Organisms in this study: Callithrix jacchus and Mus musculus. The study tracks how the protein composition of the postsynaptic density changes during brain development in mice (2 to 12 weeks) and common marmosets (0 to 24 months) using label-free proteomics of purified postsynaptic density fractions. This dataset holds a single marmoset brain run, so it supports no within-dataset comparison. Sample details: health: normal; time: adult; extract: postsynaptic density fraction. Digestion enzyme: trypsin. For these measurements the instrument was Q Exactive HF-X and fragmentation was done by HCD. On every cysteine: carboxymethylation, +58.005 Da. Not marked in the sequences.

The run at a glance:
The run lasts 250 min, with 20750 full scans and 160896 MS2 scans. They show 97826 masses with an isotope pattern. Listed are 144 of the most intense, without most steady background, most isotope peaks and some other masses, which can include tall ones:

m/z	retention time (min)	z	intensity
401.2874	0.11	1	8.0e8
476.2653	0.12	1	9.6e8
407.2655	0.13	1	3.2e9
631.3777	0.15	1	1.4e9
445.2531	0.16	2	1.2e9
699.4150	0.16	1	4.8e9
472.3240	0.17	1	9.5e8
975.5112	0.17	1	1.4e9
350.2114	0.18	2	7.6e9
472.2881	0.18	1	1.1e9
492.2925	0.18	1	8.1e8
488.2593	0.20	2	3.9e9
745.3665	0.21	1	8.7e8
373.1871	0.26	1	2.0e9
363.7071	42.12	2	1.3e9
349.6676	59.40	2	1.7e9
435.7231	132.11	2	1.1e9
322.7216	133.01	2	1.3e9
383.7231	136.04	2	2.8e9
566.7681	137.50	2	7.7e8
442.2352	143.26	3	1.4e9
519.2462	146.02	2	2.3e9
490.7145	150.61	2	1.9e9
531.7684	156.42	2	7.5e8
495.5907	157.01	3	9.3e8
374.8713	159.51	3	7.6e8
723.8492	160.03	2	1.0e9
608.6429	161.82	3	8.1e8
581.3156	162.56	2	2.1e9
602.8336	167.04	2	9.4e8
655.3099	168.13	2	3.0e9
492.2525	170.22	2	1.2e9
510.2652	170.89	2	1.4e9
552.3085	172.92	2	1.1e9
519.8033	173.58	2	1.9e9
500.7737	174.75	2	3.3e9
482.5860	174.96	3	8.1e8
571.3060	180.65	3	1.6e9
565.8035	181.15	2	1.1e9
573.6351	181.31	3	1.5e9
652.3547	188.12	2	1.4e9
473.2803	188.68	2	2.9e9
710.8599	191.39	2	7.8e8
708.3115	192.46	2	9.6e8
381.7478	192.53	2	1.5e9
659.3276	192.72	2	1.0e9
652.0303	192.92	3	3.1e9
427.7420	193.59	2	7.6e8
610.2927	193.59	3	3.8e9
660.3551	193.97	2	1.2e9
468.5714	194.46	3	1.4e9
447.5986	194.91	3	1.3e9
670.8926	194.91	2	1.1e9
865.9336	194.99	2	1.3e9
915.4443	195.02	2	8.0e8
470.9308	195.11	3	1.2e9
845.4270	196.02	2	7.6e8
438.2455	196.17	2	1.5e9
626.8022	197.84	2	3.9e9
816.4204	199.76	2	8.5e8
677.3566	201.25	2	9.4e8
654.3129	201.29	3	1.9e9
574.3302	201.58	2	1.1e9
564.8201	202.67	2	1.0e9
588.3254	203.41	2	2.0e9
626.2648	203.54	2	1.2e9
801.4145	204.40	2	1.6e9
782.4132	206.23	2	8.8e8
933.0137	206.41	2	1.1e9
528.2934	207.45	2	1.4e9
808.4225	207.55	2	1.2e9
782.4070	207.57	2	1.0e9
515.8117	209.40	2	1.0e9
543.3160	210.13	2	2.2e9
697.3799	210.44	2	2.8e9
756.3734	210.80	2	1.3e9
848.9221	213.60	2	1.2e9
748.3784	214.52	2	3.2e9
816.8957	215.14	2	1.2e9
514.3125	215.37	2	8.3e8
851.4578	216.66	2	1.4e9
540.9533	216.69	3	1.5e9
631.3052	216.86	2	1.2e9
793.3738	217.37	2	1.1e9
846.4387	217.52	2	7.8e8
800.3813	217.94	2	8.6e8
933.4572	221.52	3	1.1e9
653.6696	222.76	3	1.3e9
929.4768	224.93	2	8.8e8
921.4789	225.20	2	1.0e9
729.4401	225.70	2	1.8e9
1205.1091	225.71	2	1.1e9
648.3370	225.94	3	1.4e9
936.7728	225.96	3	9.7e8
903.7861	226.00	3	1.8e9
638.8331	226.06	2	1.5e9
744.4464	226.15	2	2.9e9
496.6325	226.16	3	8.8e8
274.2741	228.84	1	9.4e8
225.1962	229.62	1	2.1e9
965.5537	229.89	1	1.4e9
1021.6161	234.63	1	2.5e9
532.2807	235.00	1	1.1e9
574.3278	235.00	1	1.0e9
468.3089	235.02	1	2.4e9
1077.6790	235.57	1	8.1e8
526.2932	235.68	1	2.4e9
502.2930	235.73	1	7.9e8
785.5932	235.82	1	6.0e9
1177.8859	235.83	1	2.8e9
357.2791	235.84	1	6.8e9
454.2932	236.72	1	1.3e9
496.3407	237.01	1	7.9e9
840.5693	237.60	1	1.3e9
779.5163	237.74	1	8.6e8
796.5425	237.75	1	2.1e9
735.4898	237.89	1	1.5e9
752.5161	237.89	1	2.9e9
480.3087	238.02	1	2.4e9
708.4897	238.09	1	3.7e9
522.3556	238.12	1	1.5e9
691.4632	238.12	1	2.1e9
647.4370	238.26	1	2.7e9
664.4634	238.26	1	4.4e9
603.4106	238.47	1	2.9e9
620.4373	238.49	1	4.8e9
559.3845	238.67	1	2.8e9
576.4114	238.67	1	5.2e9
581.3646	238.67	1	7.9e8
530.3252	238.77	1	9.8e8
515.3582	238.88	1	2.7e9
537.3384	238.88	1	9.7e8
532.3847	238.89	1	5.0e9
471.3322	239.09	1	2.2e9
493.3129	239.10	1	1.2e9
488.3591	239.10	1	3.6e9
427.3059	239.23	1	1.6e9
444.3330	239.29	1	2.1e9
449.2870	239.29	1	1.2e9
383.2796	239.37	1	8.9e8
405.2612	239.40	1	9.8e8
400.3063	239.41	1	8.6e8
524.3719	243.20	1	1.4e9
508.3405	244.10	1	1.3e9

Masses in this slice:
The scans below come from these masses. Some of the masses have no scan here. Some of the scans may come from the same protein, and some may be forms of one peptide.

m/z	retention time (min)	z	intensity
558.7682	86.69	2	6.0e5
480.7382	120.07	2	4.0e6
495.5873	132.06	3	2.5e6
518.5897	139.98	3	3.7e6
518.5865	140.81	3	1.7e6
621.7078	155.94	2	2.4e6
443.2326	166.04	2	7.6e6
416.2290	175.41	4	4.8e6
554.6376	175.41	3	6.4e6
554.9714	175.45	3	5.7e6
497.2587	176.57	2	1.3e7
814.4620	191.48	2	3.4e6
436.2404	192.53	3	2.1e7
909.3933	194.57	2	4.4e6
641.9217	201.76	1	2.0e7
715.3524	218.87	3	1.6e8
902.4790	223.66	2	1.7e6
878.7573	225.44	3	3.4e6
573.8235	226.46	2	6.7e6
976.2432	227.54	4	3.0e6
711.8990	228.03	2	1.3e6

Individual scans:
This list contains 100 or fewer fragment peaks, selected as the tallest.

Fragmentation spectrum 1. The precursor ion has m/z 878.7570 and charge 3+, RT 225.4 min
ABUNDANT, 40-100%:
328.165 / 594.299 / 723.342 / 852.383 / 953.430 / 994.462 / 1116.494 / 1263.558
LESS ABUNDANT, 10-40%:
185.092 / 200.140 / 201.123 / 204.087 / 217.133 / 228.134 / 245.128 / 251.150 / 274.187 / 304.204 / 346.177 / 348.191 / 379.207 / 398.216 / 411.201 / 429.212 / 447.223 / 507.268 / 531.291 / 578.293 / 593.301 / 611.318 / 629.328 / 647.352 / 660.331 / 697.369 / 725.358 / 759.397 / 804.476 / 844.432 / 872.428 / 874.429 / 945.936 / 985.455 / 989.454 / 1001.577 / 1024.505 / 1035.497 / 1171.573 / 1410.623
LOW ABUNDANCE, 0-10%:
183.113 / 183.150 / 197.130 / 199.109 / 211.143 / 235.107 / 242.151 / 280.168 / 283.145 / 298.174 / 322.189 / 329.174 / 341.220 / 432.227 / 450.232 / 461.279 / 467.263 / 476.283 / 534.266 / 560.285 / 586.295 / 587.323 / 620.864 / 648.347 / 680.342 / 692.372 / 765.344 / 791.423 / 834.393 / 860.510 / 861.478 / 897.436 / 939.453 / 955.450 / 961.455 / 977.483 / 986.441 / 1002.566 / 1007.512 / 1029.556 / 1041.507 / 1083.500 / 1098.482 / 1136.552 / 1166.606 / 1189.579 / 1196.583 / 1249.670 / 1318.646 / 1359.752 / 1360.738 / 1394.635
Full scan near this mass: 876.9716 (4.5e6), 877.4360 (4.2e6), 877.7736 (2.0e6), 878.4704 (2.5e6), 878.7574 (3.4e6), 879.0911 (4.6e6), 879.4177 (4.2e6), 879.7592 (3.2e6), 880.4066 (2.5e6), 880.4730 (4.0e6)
Candidate sequences:
* SLPFTTPPGPTQFFYTEESQGFR 99%
From: Apical junction component 1 homolog (AJM1, F7DJU4)
Annotation: 994.462 = y17^2, 1116.494 = y9, 953.430 = y8, 723.342 = y6, 328.165 = int. PFT-18, 852.383 = y7, 594.299 = y5, 1263.558 = y10, 629.328 = b6-18, 1410.623 = y11, 379.207 = y3, 578.293 = int. PPGPTQ, 346.177 = int. PFT, 447.223 = int. PFTT, 201.123 = b2, 945.936 = y16^2, 507.268 = y4, 985.455 = y17-18^2, 1098.482 = y9-18, 298.174 = b3, 450.232 = int. PPGPT, 280.168 = b3-18, 183.113 = b2-18, 322.189 = y2

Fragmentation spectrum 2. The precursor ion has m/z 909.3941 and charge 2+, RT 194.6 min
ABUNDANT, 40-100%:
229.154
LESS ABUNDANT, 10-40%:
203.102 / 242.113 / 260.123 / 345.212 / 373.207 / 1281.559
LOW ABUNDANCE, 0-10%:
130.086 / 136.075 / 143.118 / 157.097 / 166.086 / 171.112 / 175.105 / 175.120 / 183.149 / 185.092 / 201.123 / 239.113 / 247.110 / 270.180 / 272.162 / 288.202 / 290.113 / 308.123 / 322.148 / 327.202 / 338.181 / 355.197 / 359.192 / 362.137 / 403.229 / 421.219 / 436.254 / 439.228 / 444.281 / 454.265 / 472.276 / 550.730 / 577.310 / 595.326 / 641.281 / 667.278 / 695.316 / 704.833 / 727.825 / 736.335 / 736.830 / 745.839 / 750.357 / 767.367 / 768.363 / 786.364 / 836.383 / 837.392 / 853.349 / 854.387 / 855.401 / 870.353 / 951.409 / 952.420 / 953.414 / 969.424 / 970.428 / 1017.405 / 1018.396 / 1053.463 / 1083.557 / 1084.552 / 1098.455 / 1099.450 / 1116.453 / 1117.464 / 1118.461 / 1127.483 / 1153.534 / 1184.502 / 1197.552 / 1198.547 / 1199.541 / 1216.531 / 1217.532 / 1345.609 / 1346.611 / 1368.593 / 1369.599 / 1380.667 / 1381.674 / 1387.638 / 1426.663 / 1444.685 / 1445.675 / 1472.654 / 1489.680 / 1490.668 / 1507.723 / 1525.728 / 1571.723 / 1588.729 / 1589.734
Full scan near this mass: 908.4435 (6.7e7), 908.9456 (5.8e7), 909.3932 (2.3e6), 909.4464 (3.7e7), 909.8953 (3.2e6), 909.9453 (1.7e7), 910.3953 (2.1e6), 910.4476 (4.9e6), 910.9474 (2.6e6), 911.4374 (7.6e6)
Candidate sequences:
* GSYAASPGPTFDAYCPR 85%
From: Apical junction component 1 homolog (AJM1, F7DJU4)
Annotation: 1281.559 = y11, 641.281 = y11^2, 136.075 = Y immonium, 667.278 = y5, 1369.599 = y12 13C, 1368.593 = y12, 290.113 = b3-18, 1184.502 = y10, 308.123 = b3, 175.120 = y1, 1127.483 = y9

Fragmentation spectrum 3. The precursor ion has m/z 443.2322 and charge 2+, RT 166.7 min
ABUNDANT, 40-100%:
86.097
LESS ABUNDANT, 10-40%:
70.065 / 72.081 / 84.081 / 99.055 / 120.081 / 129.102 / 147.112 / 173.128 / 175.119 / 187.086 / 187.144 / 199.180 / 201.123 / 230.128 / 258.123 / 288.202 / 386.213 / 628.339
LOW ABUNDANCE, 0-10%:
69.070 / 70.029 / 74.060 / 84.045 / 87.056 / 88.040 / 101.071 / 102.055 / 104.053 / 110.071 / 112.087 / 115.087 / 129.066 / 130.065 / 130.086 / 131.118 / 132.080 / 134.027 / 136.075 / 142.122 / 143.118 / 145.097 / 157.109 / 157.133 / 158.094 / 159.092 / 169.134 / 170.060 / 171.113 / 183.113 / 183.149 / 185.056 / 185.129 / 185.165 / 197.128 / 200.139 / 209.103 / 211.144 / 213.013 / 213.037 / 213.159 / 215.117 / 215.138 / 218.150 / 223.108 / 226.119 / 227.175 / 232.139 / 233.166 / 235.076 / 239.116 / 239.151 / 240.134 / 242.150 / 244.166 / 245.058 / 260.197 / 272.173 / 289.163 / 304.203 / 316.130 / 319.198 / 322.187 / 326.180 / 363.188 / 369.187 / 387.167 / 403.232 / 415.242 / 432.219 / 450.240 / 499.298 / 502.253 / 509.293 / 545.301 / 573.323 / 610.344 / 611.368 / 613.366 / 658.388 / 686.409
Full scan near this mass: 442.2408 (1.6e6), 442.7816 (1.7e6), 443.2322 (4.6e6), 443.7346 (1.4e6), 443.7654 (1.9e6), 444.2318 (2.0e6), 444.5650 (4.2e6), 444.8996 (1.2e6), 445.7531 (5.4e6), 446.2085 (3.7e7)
Candidate sequences:
* AWELPGGR 99%
From: Apical junction component 1 homolog (AJM1, F7DJU4)
Annotation: 86.097 = L/I immonium, 70.065 = P immonium, 386.213 = y4, 258.123 = b2, 230.128 = a2, 628.339 = y6, 175.119 = y1, 499.298 = y5, 84.045 = E-18 immonium, 102.055 = E immonium, 387.167 = b3, 159.092 = W immonium, 369.187 = y4-17, 232.139 = y2, 112.087 = R-17 immonium, 289.163 = y3, 158.094 = y1-17, 157.109 = y1-18

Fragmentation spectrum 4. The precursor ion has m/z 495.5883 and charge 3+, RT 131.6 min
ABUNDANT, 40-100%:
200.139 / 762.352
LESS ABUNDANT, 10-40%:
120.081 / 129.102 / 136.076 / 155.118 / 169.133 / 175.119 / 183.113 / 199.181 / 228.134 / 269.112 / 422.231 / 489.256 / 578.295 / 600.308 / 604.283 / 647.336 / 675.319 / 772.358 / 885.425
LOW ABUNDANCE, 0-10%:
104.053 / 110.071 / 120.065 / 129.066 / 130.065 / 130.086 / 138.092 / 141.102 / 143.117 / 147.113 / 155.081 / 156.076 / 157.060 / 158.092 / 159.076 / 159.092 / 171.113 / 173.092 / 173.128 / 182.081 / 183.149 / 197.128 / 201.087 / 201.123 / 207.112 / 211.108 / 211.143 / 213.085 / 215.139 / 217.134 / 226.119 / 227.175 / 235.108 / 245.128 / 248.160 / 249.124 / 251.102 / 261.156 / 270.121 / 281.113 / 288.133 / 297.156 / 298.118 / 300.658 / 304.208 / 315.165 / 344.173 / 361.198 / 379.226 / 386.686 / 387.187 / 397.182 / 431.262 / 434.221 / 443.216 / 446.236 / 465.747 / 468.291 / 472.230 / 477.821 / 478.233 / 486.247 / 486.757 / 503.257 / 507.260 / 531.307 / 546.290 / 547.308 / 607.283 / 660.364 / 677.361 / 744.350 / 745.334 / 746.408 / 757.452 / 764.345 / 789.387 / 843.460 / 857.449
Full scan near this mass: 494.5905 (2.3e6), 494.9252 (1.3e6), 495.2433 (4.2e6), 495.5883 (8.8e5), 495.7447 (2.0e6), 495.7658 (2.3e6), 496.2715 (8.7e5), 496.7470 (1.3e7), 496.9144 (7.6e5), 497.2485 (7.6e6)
Candidate sequences:
* PYRPEELPGPSSR 80%
From: Apical junction component 1 homolog (AJM1, F7DJU4), if the peptide is right
Annotation: 175.119 = y1, 136.076 = Y immonium, 600.308 = y6, 772.358 = b6, 503.257 = y5, 446.236 = y4, 245.128 = y2-17, 300.658 = y6^2, 486.247 = y9^2, 386.686 = b6^2, 158.092 = y1-17, 434.221 = b7-18^2

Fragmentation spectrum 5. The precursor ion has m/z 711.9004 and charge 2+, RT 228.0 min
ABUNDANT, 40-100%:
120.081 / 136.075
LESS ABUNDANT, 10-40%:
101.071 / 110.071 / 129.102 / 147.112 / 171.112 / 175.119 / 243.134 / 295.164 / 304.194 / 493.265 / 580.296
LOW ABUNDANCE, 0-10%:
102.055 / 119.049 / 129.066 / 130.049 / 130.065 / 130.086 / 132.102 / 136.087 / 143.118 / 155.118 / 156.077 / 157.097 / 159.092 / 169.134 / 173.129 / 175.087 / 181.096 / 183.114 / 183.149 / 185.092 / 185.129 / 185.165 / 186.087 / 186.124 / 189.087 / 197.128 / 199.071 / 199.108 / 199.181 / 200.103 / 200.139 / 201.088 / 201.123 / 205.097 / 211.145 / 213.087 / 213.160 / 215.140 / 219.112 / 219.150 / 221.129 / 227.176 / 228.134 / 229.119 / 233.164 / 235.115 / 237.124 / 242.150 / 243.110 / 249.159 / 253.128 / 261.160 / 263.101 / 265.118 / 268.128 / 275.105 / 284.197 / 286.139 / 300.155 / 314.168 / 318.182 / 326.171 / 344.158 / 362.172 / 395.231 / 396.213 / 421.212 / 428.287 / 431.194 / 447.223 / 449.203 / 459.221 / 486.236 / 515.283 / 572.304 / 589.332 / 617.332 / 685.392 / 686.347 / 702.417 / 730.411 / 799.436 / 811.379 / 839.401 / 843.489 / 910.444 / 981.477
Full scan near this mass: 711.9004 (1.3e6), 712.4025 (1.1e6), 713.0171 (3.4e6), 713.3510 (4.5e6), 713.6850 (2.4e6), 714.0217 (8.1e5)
Candidate sequences:
* FGLEGLLLSPTYL 99%
From: Apical junction component 1 homolog (AJM1, F7DJU4)
Annotation: 136.075 = Y immonium, 120.081 = F immonium, 295.164 = y2, 493.265 = y4, 580.296 = y5, 132.102 = y1, 617.332 = b6, 102.055 = E immonium, 268.128 = int. SPT-18, 730.411 = b7, 286.139 = int. SPT, 205.097 = b2, 300.155 = int. GLE, 318.182 = b3, 843.489 = b8, 589.332 = a6, 344.158 = int. PTY-18, 284.197 = int. GLL, 702.417 = a7, 449.203 = int. SPTY, 447.223 = b4, 486.236 = b5-18, 362.172 = int. PTY, 396.213 = y3

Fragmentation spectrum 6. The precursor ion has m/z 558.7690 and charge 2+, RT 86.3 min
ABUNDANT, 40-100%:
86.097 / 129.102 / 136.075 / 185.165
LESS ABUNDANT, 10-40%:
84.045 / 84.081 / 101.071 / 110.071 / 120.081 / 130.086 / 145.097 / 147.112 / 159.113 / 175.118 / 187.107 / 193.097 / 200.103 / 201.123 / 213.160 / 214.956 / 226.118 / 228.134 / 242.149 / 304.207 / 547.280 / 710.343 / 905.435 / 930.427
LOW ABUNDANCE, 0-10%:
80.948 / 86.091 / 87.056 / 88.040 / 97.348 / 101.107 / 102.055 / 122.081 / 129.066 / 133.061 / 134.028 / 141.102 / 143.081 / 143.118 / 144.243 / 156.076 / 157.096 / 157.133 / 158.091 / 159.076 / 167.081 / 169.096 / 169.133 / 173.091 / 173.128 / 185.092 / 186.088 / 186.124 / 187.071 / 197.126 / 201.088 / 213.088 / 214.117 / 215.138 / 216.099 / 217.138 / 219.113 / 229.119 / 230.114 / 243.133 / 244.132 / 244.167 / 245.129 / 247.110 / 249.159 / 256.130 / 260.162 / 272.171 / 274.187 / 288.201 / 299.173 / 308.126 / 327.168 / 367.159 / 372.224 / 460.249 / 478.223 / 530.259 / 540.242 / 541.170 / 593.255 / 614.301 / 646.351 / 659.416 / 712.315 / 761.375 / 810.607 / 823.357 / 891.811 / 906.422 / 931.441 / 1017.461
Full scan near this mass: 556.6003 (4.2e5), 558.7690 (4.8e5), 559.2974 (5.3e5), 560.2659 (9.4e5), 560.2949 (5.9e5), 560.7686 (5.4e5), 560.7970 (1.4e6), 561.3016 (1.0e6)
Candidate sequences:
* VSGYYSGEVR 99%
From: Apical junction component 1 homolog (AJM1, F7DJU4)
Annotation: 136.075 = Y immonium, 175.118 = y1, 710.343 = y6, 226.118 = b3-18, 159.113 = a2, 84.045 = E-18 immonium, 547.280 = y5, 187.107 = b2, 930.427 = y8, 102.055 = E immonium, 274.187 = y2, 1017.461 = y9, 460.249 = y4, 169.096 = b2-18, 158.091 = y1-17, 244.132 = b3, 530.259 = y5-17

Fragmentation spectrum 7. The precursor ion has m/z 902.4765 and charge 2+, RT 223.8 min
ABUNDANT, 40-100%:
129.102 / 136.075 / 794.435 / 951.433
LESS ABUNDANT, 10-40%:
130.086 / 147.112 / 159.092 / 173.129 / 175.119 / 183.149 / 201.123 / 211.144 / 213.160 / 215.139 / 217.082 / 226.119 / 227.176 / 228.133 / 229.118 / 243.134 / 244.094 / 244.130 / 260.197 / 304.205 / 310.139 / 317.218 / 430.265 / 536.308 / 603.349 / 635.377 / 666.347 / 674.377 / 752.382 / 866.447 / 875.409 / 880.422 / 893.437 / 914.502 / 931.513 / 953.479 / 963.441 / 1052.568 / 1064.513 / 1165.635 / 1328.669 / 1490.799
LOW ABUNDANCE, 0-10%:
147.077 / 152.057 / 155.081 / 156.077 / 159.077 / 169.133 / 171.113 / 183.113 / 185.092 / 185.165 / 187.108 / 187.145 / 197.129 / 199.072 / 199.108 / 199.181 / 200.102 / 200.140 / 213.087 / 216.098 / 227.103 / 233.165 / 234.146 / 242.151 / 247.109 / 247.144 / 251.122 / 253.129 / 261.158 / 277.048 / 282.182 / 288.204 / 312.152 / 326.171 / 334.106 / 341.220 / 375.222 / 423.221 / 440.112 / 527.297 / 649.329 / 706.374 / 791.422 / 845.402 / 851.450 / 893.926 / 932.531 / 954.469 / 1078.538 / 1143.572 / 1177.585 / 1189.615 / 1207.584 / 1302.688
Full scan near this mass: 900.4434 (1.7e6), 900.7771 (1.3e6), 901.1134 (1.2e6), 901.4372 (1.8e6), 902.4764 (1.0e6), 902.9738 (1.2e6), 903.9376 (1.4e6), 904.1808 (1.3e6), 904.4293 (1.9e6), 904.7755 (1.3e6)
Candidate sequences:
* TDPPDLLVSTVYQDIK 99%
From: Apical junction component 1 homolog (AJM1, F7DJU4)
Annotation: 794.435 = y14^2, 136.075 = Y immonium, 129.102 = y1-18, 147.112 = y1, 953.479 = y8, 260.197 = y2, 1052.568 = y9, 310.139 = int. DPP, 1165.635 = y10, 130.086 = y1-17, 536.308 = int. PPDLL, 1490.799 = y13, 635.377 = int. PPDLLV, 217.082 = b2, 666.347 = y5, 752.382 = b7, 866.447 = y7, 649.329 = y5-17, 326.171 = int. PDL, 851.450 = b8, 423.221 = int. PPDL, 199.072 = b2-18, 375.222 = y3

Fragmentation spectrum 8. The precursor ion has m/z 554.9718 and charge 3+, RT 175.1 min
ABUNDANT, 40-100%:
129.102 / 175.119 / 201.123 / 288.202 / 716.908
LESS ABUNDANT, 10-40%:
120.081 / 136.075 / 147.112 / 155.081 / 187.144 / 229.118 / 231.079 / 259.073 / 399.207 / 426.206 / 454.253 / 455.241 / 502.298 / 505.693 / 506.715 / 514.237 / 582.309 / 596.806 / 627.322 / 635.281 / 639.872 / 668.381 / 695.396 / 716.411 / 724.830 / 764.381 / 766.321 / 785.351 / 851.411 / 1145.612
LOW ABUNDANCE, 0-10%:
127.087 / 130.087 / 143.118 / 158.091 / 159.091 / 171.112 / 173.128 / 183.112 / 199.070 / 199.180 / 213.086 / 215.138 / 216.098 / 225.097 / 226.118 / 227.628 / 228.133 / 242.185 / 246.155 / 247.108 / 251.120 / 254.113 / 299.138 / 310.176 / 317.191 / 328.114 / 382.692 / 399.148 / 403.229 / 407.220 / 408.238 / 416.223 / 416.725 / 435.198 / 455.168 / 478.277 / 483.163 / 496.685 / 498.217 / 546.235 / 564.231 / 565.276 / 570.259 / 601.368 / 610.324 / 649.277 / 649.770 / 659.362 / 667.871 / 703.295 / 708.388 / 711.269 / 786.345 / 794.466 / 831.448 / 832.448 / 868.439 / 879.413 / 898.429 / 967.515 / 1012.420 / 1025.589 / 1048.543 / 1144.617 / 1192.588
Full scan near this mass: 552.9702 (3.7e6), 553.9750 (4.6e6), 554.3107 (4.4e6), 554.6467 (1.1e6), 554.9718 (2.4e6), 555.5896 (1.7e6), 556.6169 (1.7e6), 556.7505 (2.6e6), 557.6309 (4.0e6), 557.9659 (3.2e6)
Candidate sequences:
* LDIKPDDAVLQHAAR isolated at M+1 99%
From: Apical junction component 1 homolog (AJM1, F7DJU4)
Annotation: 201.123 = a2, 175.119 = y1, 229.118 = b2, 695.396 = y6, 582.309 = y5, 454.253 = y4, 851.411 = b8-17, 399.207 = b7^2, 596.806 = y11^2, 426.206 = b8-17^2, 868.439 = b8, 328.114 = int. PDD, 399.148 = int. PDDA, 831.448 = prec^2, 317.191 = y3, 498.217 = int. PDDAV, 478.277 = int. VLQH, 794.466 = y7, 967.515 = b9, 227.628 = y4^2, 565.276 = y5-17, 158.091 = y1-17, 708.388 = y13-18^2, 1192.588 = y11, 246.155 = y2

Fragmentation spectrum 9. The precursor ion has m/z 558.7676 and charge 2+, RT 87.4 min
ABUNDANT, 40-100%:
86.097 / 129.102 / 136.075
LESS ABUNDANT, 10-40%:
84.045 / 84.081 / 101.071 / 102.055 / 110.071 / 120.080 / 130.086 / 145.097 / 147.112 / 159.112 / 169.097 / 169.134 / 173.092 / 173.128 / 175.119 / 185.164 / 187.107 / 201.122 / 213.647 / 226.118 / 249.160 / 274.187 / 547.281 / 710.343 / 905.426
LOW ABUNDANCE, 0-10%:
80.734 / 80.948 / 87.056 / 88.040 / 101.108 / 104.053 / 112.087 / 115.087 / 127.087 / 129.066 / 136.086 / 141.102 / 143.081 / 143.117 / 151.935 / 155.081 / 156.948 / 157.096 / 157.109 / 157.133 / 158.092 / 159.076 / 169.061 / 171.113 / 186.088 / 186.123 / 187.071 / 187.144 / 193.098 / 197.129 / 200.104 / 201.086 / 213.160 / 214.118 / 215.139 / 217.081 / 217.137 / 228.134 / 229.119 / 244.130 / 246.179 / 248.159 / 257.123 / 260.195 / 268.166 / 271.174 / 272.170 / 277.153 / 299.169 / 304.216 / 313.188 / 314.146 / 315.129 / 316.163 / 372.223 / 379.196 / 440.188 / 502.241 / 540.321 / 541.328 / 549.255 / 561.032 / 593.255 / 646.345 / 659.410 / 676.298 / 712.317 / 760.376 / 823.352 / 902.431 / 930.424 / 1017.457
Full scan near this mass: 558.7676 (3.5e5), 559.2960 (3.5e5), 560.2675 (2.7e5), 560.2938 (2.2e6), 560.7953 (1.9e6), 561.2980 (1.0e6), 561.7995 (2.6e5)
The same precursor as scan 6. The peaks in common include that scan's b2, b3, y1, y2, y5, y6, y8 and y9.
Candidate sequences:
* VSGYYSGEVR 99%
From: Apical junction component 1 homolog (AJM1, F7DJU4)
Annotation: 136.075 = Y immonium, 175.119 = y1, 710.343 = y6, 84.045 = E-18 immonium, 187.107 = b2, 169.097 = b2-18, 102.055 = E immonium, 226.118 = b3-18, 159.112 = a2, 547.281 = y5, 274.187 = y2, 930.424 = y8, 244.130 = b3, 1017.457 = y9, 112.087 = R-17 immonium, 157.109 = y1-18, 158.092 = y1-17

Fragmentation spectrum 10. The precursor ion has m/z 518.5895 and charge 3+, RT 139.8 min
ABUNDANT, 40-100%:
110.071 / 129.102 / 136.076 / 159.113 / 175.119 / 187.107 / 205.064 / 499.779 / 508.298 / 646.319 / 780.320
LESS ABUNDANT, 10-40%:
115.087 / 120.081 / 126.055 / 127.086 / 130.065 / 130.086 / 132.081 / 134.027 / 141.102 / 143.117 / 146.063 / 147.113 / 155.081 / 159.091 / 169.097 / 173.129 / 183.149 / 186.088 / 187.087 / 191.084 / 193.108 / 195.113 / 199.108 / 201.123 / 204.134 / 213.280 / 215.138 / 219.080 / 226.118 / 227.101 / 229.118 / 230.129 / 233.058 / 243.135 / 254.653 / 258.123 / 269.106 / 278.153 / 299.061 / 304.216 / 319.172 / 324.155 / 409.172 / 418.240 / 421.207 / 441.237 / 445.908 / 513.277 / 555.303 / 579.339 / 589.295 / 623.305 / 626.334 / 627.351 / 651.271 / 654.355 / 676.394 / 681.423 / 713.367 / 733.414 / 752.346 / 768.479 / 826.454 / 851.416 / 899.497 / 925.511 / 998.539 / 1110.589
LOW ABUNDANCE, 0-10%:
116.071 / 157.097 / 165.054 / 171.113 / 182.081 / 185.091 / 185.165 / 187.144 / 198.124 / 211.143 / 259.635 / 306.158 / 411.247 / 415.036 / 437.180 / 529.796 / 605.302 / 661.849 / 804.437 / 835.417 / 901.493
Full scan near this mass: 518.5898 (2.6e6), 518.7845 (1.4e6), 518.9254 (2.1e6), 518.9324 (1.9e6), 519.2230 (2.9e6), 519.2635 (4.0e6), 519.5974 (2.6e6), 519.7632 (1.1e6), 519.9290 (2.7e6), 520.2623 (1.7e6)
Candidate sequences:
* CAPPEPPAGPAPHVR 99%
From: Apical junction component 1 homolog (AJM1, F7DJU4)
Annotation: 110.071 = H immonium, 508.298 = y4, 175.119 = y1, 205.064 = a2, 499.779 = y10^2, 226.118 = int. PAG, 324.155 = int. PPE, 254.653 = y4^2, 555.303 = y11-18^2, 233.058 = b2, 579.339 = y5, 733.414 = y7, 676.394 = y6, 134.027 = a1, 441.237 = y13^3, 589.295 = int. PPEPPA, 1110.589 = y11-17, 421.207 = int. PPEP, 998.539 = y10, 901.493 = y9, 306.158 = int. APH, 411.247 = y3, 804.437 = y8
Looks chimeric with: SVVETLCTK/2 at m/z 519.26, with 147.113 = y1, 187.107 = b2, 409.172 = y3, 623.305 = y5, 752.346 = y6, 851.416 = y7

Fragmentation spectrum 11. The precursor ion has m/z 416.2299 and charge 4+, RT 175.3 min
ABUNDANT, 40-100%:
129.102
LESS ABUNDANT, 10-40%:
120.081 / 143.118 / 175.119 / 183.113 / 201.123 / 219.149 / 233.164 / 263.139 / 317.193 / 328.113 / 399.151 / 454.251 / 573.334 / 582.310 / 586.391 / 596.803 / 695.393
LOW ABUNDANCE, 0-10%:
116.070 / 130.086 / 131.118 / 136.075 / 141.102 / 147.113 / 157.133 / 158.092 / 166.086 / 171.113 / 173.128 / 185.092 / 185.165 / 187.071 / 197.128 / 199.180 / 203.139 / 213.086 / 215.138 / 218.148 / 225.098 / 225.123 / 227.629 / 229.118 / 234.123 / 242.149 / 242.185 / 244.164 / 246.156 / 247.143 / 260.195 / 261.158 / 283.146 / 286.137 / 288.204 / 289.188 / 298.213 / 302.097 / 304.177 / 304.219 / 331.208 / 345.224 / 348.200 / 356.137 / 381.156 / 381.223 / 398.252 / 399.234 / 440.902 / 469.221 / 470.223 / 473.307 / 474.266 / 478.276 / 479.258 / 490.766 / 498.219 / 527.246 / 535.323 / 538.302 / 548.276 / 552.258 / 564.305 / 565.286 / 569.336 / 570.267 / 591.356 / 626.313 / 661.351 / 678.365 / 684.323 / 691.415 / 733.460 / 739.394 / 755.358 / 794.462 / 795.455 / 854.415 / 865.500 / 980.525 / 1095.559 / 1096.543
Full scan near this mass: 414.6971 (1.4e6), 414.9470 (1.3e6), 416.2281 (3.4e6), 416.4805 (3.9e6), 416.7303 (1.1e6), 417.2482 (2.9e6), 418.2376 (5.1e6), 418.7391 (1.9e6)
Candidate sequences:
* LDIKPDDAVLQHAAR 99%
From: Apical junction component 1 homolog (AJM1, F7DJU4)
Annotation: 175.119 = y1, 201.123 = a2, 454.251 = y4, 695.393 = y6, 582.310 = y5, 317.193 = y3, 399.151 = int. PDDA, 328.113 = int. PDD, 596.803 = y11^2, 794.462 = y7, 478.276 = int. VLQH, 498.219 = int. PDDAV, 980.525 = y9, 158.092 = y1-17, 229.118 = b2, 1095.559 = y10, 865.500 = y8, 246.156 = y2, 227.629 = y4^2, 565.286 = y5-17, 348.200 = y6^2, 302.097 = int. DDA, 283.146 = y5-17^2, 548.276 = y10^2, 678.365 = y6-17, 490.766 = y9^2, 440.902 = y12^3, 286.137 = int. DAV

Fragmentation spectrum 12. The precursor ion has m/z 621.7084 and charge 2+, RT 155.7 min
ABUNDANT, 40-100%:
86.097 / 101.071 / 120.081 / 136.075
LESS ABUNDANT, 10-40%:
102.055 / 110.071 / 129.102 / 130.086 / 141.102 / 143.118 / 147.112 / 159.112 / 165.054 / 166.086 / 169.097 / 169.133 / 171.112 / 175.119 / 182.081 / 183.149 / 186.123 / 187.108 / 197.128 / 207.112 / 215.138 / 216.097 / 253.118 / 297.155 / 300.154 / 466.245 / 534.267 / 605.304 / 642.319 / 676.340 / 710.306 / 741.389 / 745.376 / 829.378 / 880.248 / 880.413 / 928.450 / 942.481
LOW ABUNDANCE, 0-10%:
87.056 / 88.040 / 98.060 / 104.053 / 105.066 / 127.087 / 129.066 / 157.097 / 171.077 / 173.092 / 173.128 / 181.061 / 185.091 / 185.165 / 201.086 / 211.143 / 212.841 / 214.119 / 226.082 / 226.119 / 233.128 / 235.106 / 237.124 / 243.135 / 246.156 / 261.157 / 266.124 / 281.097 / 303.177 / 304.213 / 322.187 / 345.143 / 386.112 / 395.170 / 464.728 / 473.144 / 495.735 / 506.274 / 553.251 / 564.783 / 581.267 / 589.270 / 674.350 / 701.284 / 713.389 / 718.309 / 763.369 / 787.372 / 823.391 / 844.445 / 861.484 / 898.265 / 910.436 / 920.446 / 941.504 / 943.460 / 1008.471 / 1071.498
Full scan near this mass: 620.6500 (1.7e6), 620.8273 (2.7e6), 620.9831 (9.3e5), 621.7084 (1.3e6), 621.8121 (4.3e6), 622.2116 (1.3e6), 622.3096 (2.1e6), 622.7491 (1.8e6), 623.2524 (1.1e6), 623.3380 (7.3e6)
Candidate sequences:
* SCHSCYTYY 55%
From: Apical junction component 1 homolog (AJM1, F7DJU4), if the peptide is right
Annotation: 136.075 = Y immonium, 182.081 = y1, 110.071 = H immonium, 345.143 = y2, 386.112 = b3, 898.265 = b7, 473.144 = b4

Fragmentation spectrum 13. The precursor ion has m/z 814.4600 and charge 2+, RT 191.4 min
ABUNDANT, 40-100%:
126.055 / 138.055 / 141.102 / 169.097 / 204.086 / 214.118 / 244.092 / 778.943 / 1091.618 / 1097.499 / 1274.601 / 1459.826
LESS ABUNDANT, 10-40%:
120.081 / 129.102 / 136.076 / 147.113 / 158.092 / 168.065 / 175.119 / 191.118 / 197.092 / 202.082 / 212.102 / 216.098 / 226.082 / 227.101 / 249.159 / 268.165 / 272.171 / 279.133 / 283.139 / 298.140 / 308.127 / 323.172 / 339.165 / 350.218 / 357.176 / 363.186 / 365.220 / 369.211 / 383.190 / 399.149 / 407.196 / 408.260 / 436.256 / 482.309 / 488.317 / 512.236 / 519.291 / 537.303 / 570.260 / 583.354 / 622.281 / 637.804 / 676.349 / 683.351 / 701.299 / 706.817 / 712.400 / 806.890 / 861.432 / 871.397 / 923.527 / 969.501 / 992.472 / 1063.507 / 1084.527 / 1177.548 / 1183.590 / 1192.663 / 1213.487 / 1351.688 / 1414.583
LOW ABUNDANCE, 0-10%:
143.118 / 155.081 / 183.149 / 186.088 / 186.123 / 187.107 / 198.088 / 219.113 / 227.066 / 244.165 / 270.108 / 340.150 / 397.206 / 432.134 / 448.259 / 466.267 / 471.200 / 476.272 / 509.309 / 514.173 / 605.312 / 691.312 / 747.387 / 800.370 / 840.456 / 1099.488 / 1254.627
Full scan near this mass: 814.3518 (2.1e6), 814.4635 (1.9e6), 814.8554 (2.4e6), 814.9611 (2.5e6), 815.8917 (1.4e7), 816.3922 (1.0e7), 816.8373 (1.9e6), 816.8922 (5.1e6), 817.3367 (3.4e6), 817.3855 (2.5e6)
Candidate sequences:
* APPGLTPAPASSPVLPR 98%
From: Apical junction component 1 homolog (AJM1, F7DJU4)
Annotation: 1091.618 = y11, 169.097 = b2, 141.102 = a2, 778.943 = y16^2, 1459.826 = y15, 1192.663 = y12, 923.527 = y9, 537.303 = b6, 272.171 = y2, 436.256 = b5, 519.291 = b6-18, 175.119 = y1, 365.220 = int. PPGL, 268.165 = int. PGL, 323.172 = b4, 408.260 = a5, 158.092 = y1-17, 369.211 = int. PGLT, 509.309 = a6, 466.267 = int. PPGLT

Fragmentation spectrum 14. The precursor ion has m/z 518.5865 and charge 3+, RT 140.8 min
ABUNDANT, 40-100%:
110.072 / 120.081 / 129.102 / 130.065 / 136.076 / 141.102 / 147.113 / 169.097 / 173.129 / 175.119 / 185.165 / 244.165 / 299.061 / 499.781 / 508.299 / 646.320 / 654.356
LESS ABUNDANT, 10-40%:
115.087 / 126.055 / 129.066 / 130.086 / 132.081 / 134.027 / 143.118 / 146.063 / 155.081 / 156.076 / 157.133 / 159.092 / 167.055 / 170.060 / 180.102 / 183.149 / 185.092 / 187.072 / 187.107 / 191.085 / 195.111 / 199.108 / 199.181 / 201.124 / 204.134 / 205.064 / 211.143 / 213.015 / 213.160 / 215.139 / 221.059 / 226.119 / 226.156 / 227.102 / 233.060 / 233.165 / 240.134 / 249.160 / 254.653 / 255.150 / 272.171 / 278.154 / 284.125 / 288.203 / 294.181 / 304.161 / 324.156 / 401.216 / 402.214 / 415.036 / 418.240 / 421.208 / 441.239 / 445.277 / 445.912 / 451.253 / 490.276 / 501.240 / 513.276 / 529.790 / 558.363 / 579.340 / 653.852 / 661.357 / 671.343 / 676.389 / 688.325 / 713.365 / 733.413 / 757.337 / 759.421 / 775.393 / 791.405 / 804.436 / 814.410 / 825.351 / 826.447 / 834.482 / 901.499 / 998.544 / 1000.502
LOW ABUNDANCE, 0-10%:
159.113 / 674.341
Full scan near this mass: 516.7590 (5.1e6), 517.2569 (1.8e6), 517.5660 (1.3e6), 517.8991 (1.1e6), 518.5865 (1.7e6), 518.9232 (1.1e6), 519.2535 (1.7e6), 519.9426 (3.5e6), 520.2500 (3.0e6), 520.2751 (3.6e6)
The same precursor as scan 10. The peaks in common include that scan's y4^2, y5, y6, y7, y9, y10, y10^2 and y13^3.
Candidate sequences:
* CAPPEPPAGPAPHVR 90%
From: Apical junction component 1 homolog (AJM1, F7DJU4)
Annotation: 508.299 = y4, 110.072 = H immonium, 175.119 = y1, 499.781 = y10^2, 205.064 = a2, 226.119 = int. PAG, 324.156 = int. PPE, 661.357 = y13^2, 254.653 = y4^2, 233.060 = b2, 676.389 = y6, 441.239 = y13^3, 733.413 = y7, 579.340 = y5, 451.253 = y9^2, 134.027 = a1, 901.499 = y9, 421.208 = int. PPEP, 998.544 = y10

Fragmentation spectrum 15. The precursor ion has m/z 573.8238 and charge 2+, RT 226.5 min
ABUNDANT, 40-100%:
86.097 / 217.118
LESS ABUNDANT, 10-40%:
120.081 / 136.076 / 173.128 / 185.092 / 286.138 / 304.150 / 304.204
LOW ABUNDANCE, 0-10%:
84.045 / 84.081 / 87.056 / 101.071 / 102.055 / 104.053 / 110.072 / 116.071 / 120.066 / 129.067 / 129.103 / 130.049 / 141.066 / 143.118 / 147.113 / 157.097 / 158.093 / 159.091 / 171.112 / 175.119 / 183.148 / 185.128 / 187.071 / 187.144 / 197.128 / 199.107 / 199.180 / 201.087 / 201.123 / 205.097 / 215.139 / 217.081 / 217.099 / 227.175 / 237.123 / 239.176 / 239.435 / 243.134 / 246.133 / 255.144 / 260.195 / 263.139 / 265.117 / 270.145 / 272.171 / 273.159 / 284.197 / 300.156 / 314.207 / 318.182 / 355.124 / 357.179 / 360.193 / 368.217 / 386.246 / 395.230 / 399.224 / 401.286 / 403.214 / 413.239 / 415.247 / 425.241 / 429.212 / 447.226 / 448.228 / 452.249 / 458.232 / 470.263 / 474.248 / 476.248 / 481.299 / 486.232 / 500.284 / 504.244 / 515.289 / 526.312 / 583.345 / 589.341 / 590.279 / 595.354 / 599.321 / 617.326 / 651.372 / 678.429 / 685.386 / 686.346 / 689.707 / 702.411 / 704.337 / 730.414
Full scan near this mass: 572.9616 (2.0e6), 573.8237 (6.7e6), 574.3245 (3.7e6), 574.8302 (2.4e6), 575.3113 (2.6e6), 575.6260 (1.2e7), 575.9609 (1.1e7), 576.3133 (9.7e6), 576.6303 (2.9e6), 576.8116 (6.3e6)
Compared with scan 5, this peptide measures about 276.15 Da lighter. Recurring here: that scan's b2, b3, b4, b6 and b7. Moved by the same mass: that scan's y4 to 217.118 (y2 here), y5 to 304.150 (y3 here).
Candidate sequences:
* FGLEGLLLSPT 99%
From: Apical junction component 1 homolog (AJM1, F7DJU4)
Annotation: 217.118 = y2, 86.097 = L/I immonium, 120.081 = F immonium, 304.150 = y3, 286.138 = y3-18, 185.092 = int. SP, 173.128 = int. LS-28, 199.107 = y2-18, 143.118 = int. GL-28, 157.097 = int. SP-28, 215.139 = int. LE-28, 171.112 = int. GL, 205.097 = b2, 201.123 = int. LS, 300.156 = int. GLE, 102.055 = y1-18, 84.045 = E-18 immonium, 617.326 = b6, 243.134 = int. LE, 318.182 = b3, 284.197 = int. GLL, 413.239 = int. LEGL, 730.414 = b7, 476.248 = a5, 227.175 = int. LL, 429.212 = b4-18, 486.232 = b5-18, 599.321 = b6-18, 120.066 = y1, 504.244 = b5, 399.224 = y4-18, 199.180 = int. LL-28, 187.071 = int. EG, 357.179 = int. GLEG, 314.207 = int. LLS, 447.226 = b4

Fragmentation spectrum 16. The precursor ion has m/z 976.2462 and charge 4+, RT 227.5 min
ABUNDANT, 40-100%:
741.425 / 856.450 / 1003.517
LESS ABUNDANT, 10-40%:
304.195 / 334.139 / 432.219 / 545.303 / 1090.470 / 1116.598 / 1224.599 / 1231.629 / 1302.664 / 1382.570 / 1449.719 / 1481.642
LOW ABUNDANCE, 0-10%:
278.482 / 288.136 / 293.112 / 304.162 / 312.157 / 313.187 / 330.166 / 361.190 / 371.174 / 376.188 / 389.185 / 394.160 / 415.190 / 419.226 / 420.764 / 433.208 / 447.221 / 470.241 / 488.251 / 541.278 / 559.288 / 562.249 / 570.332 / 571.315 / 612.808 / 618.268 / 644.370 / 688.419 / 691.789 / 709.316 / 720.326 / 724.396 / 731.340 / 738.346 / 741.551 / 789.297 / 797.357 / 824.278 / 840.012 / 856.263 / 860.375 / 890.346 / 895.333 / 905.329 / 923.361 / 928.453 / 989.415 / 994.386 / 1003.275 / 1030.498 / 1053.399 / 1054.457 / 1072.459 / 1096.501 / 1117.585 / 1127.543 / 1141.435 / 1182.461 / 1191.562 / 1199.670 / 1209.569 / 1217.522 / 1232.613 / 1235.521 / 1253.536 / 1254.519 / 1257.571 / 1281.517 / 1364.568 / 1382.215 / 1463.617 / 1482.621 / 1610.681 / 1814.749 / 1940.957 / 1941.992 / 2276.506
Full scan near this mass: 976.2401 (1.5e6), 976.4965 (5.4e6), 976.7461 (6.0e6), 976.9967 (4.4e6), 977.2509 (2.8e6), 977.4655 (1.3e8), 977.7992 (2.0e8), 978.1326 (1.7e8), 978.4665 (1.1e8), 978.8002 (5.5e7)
Candidate sequences:
* SLEQLDELITDLVIDSRPPAGQASEPPADCLGPQLR 60%
From: Apical junction component 1 homolog (AJM1, F7DJU4), if the peptide is right
Annotation: 1231.629 = b23^2, 1224.599 = y11, 612.808 = y11^2, 1127.543 = y10, 928.453 = b8, 570.332 = y5, 1030.498 = y9, 330.166 = b3, 312.157 = b3-18, 571.315 = b5, 797.357 = b7-18

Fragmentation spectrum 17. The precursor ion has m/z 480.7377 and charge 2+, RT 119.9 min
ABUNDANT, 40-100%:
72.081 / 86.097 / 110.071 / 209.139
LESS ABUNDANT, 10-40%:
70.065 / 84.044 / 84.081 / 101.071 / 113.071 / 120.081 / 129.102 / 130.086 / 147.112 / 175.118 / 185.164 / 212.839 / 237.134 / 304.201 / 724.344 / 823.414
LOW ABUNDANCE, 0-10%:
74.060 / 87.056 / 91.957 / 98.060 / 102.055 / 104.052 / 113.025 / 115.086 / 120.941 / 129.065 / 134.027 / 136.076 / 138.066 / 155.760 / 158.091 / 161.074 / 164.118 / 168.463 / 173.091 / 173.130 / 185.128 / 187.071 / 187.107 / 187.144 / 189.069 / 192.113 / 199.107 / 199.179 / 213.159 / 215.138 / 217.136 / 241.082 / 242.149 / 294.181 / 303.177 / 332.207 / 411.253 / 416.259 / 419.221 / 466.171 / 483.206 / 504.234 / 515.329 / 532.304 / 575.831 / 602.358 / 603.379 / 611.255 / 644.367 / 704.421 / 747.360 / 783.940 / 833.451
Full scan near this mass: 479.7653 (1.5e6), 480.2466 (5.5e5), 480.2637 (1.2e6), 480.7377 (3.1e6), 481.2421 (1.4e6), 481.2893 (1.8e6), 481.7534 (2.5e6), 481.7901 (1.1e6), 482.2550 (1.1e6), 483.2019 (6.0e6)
Candidate sequences:
* HVLQFCR 99%
From: Apical junction component 1 homolog (AJM1, F7DJU4)
Annotation: 110.071 = H immonium, 209.139 = a2, 86.097 = L/I immonium, 72.081 = V immonium, 724.344 = y5, 237.134 = b2, 175.118 = y1, 120.081 = F immonium, 185.164 = int. VL-28, 823.414 = y6, 101.071 = Q immonium, 84.044 = Q-17 immonium, 213.159 = int. VL, 332.207 = b3-18, 611.255 = y4, 242.149 = int. LQ, 158.091 = y1-17, 483.206 = y3, 466.171 = y3-17

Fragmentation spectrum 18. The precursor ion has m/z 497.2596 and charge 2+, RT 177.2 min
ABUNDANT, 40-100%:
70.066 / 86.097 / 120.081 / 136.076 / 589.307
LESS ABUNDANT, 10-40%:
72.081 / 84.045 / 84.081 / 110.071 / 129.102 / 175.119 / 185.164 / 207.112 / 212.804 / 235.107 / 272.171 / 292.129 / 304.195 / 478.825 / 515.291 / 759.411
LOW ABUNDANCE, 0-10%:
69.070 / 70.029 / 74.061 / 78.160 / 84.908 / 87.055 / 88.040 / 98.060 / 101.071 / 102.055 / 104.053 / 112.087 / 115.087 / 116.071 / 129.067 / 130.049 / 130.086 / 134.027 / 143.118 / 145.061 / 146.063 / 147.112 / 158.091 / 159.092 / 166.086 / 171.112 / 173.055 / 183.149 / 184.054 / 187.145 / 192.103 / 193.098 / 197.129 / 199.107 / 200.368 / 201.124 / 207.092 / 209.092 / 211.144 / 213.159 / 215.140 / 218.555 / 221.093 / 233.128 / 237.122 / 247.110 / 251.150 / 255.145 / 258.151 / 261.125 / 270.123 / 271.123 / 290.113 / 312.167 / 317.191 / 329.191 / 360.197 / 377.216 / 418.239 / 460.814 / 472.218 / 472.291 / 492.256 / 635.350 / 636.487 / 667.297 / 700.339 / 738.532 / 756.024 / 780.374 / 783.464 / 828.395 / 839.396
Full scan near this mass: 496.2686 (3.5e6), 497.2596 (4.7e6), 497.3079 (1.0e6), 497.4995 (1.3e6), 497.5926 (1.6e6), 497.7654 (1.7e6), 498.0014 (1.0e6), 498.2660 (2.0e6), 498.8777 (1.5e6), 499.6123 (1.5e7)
Candidate sequences:
* AYGLPYGPR 99%
From: Apical junction component 1 homolog (AJM1, F7DJU4)
Annotation: 86.097 = L/I immonium, 70.066 = P immonium, 136.076 = Y immonium, 589.307 = y5, 292.129 = b3, 207.112 = a2, 759.411 = y7, 235.107 = b2, 272.171 = y2, 175.119 = y1, 183.149 = int. LP-28, 211.144 = int. LP, 143.118 = int. GL-28, 193.098 = int. YG-28, 233.128 = int. PY-28, 255.145 = y2-17, 312.167 = y3-17, 492.256 = y4, 171.112 = int. GL, 112.087 = R-17 immonium, 329.191 = y3, 221.093 = int. YG, 261.125 = int. PY, 158.091 = y1-17

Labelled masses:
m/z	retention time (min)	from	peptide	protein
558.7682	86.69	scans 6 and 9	VSGYYSGEVR	AJM1
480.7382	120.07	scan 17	HVLQFCR	AJM1
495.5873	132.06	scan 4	PYRPEELPGPSSR (uncertain)	AJM1, if the peptide is right
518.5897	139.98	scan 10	CAPPEPPAGPAPHVR	AJM1
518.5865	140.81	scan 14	CAPPEPPAGPAPHVR	AJM1
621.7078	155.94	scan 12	SCHSCYTYY (uncertain)	AJM1, if the peptide is right
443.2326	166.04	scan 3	AWELPGGR	AJM1
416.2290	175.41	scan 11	LDIKPDDAVLQHAAR	AJM1
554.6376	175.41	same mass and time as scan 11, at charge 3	LDIKPDDAVLQHAAR	AJM1
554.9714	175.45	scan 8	LDIKPDDAVLQHAAR isolated at M+1	AJM1
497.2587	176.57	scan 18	AYGLPYGPR	AJM1
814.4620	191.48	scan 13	APPGLTPAPASSPVLPR	AJM1
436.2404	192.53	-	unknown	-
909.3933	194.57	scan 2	GSYAASPGPTFDAYCPR	AJM1
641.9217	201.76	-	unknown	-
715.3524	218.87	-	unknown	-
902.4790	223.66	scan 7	TDPPDLLVSTVYQDIK	AJM1
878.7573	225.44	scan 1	SLPFTTPPGPTQFFYTEESQGFR	AJM1
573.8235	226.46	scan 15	FGLEGLLLSPT	AJM1
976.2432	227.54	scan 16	SLEQLDELITDLVIDSRPPAGQASEPPADCLGPQLR (uncertain)	AJM1, if the peptide is right
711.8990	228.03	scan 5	FGLEGLLLSPTYL	AJM1

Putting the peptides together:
- Scans 1, 2, 3, 5, 6, 7, 8, 9, 10, 11, 13, 14, 15, 17 and 18: 12 peptides of Apical junction component 1 homolog (AJM1, F7DJU4). These scans cover residues 4-19, 99-115, 171-185, 188-202, 269-308, 323-332, 351-359, 550-557, 721-727 and 768-780 of its 976 residues. Scans 4, 12 and 16 may belong here too.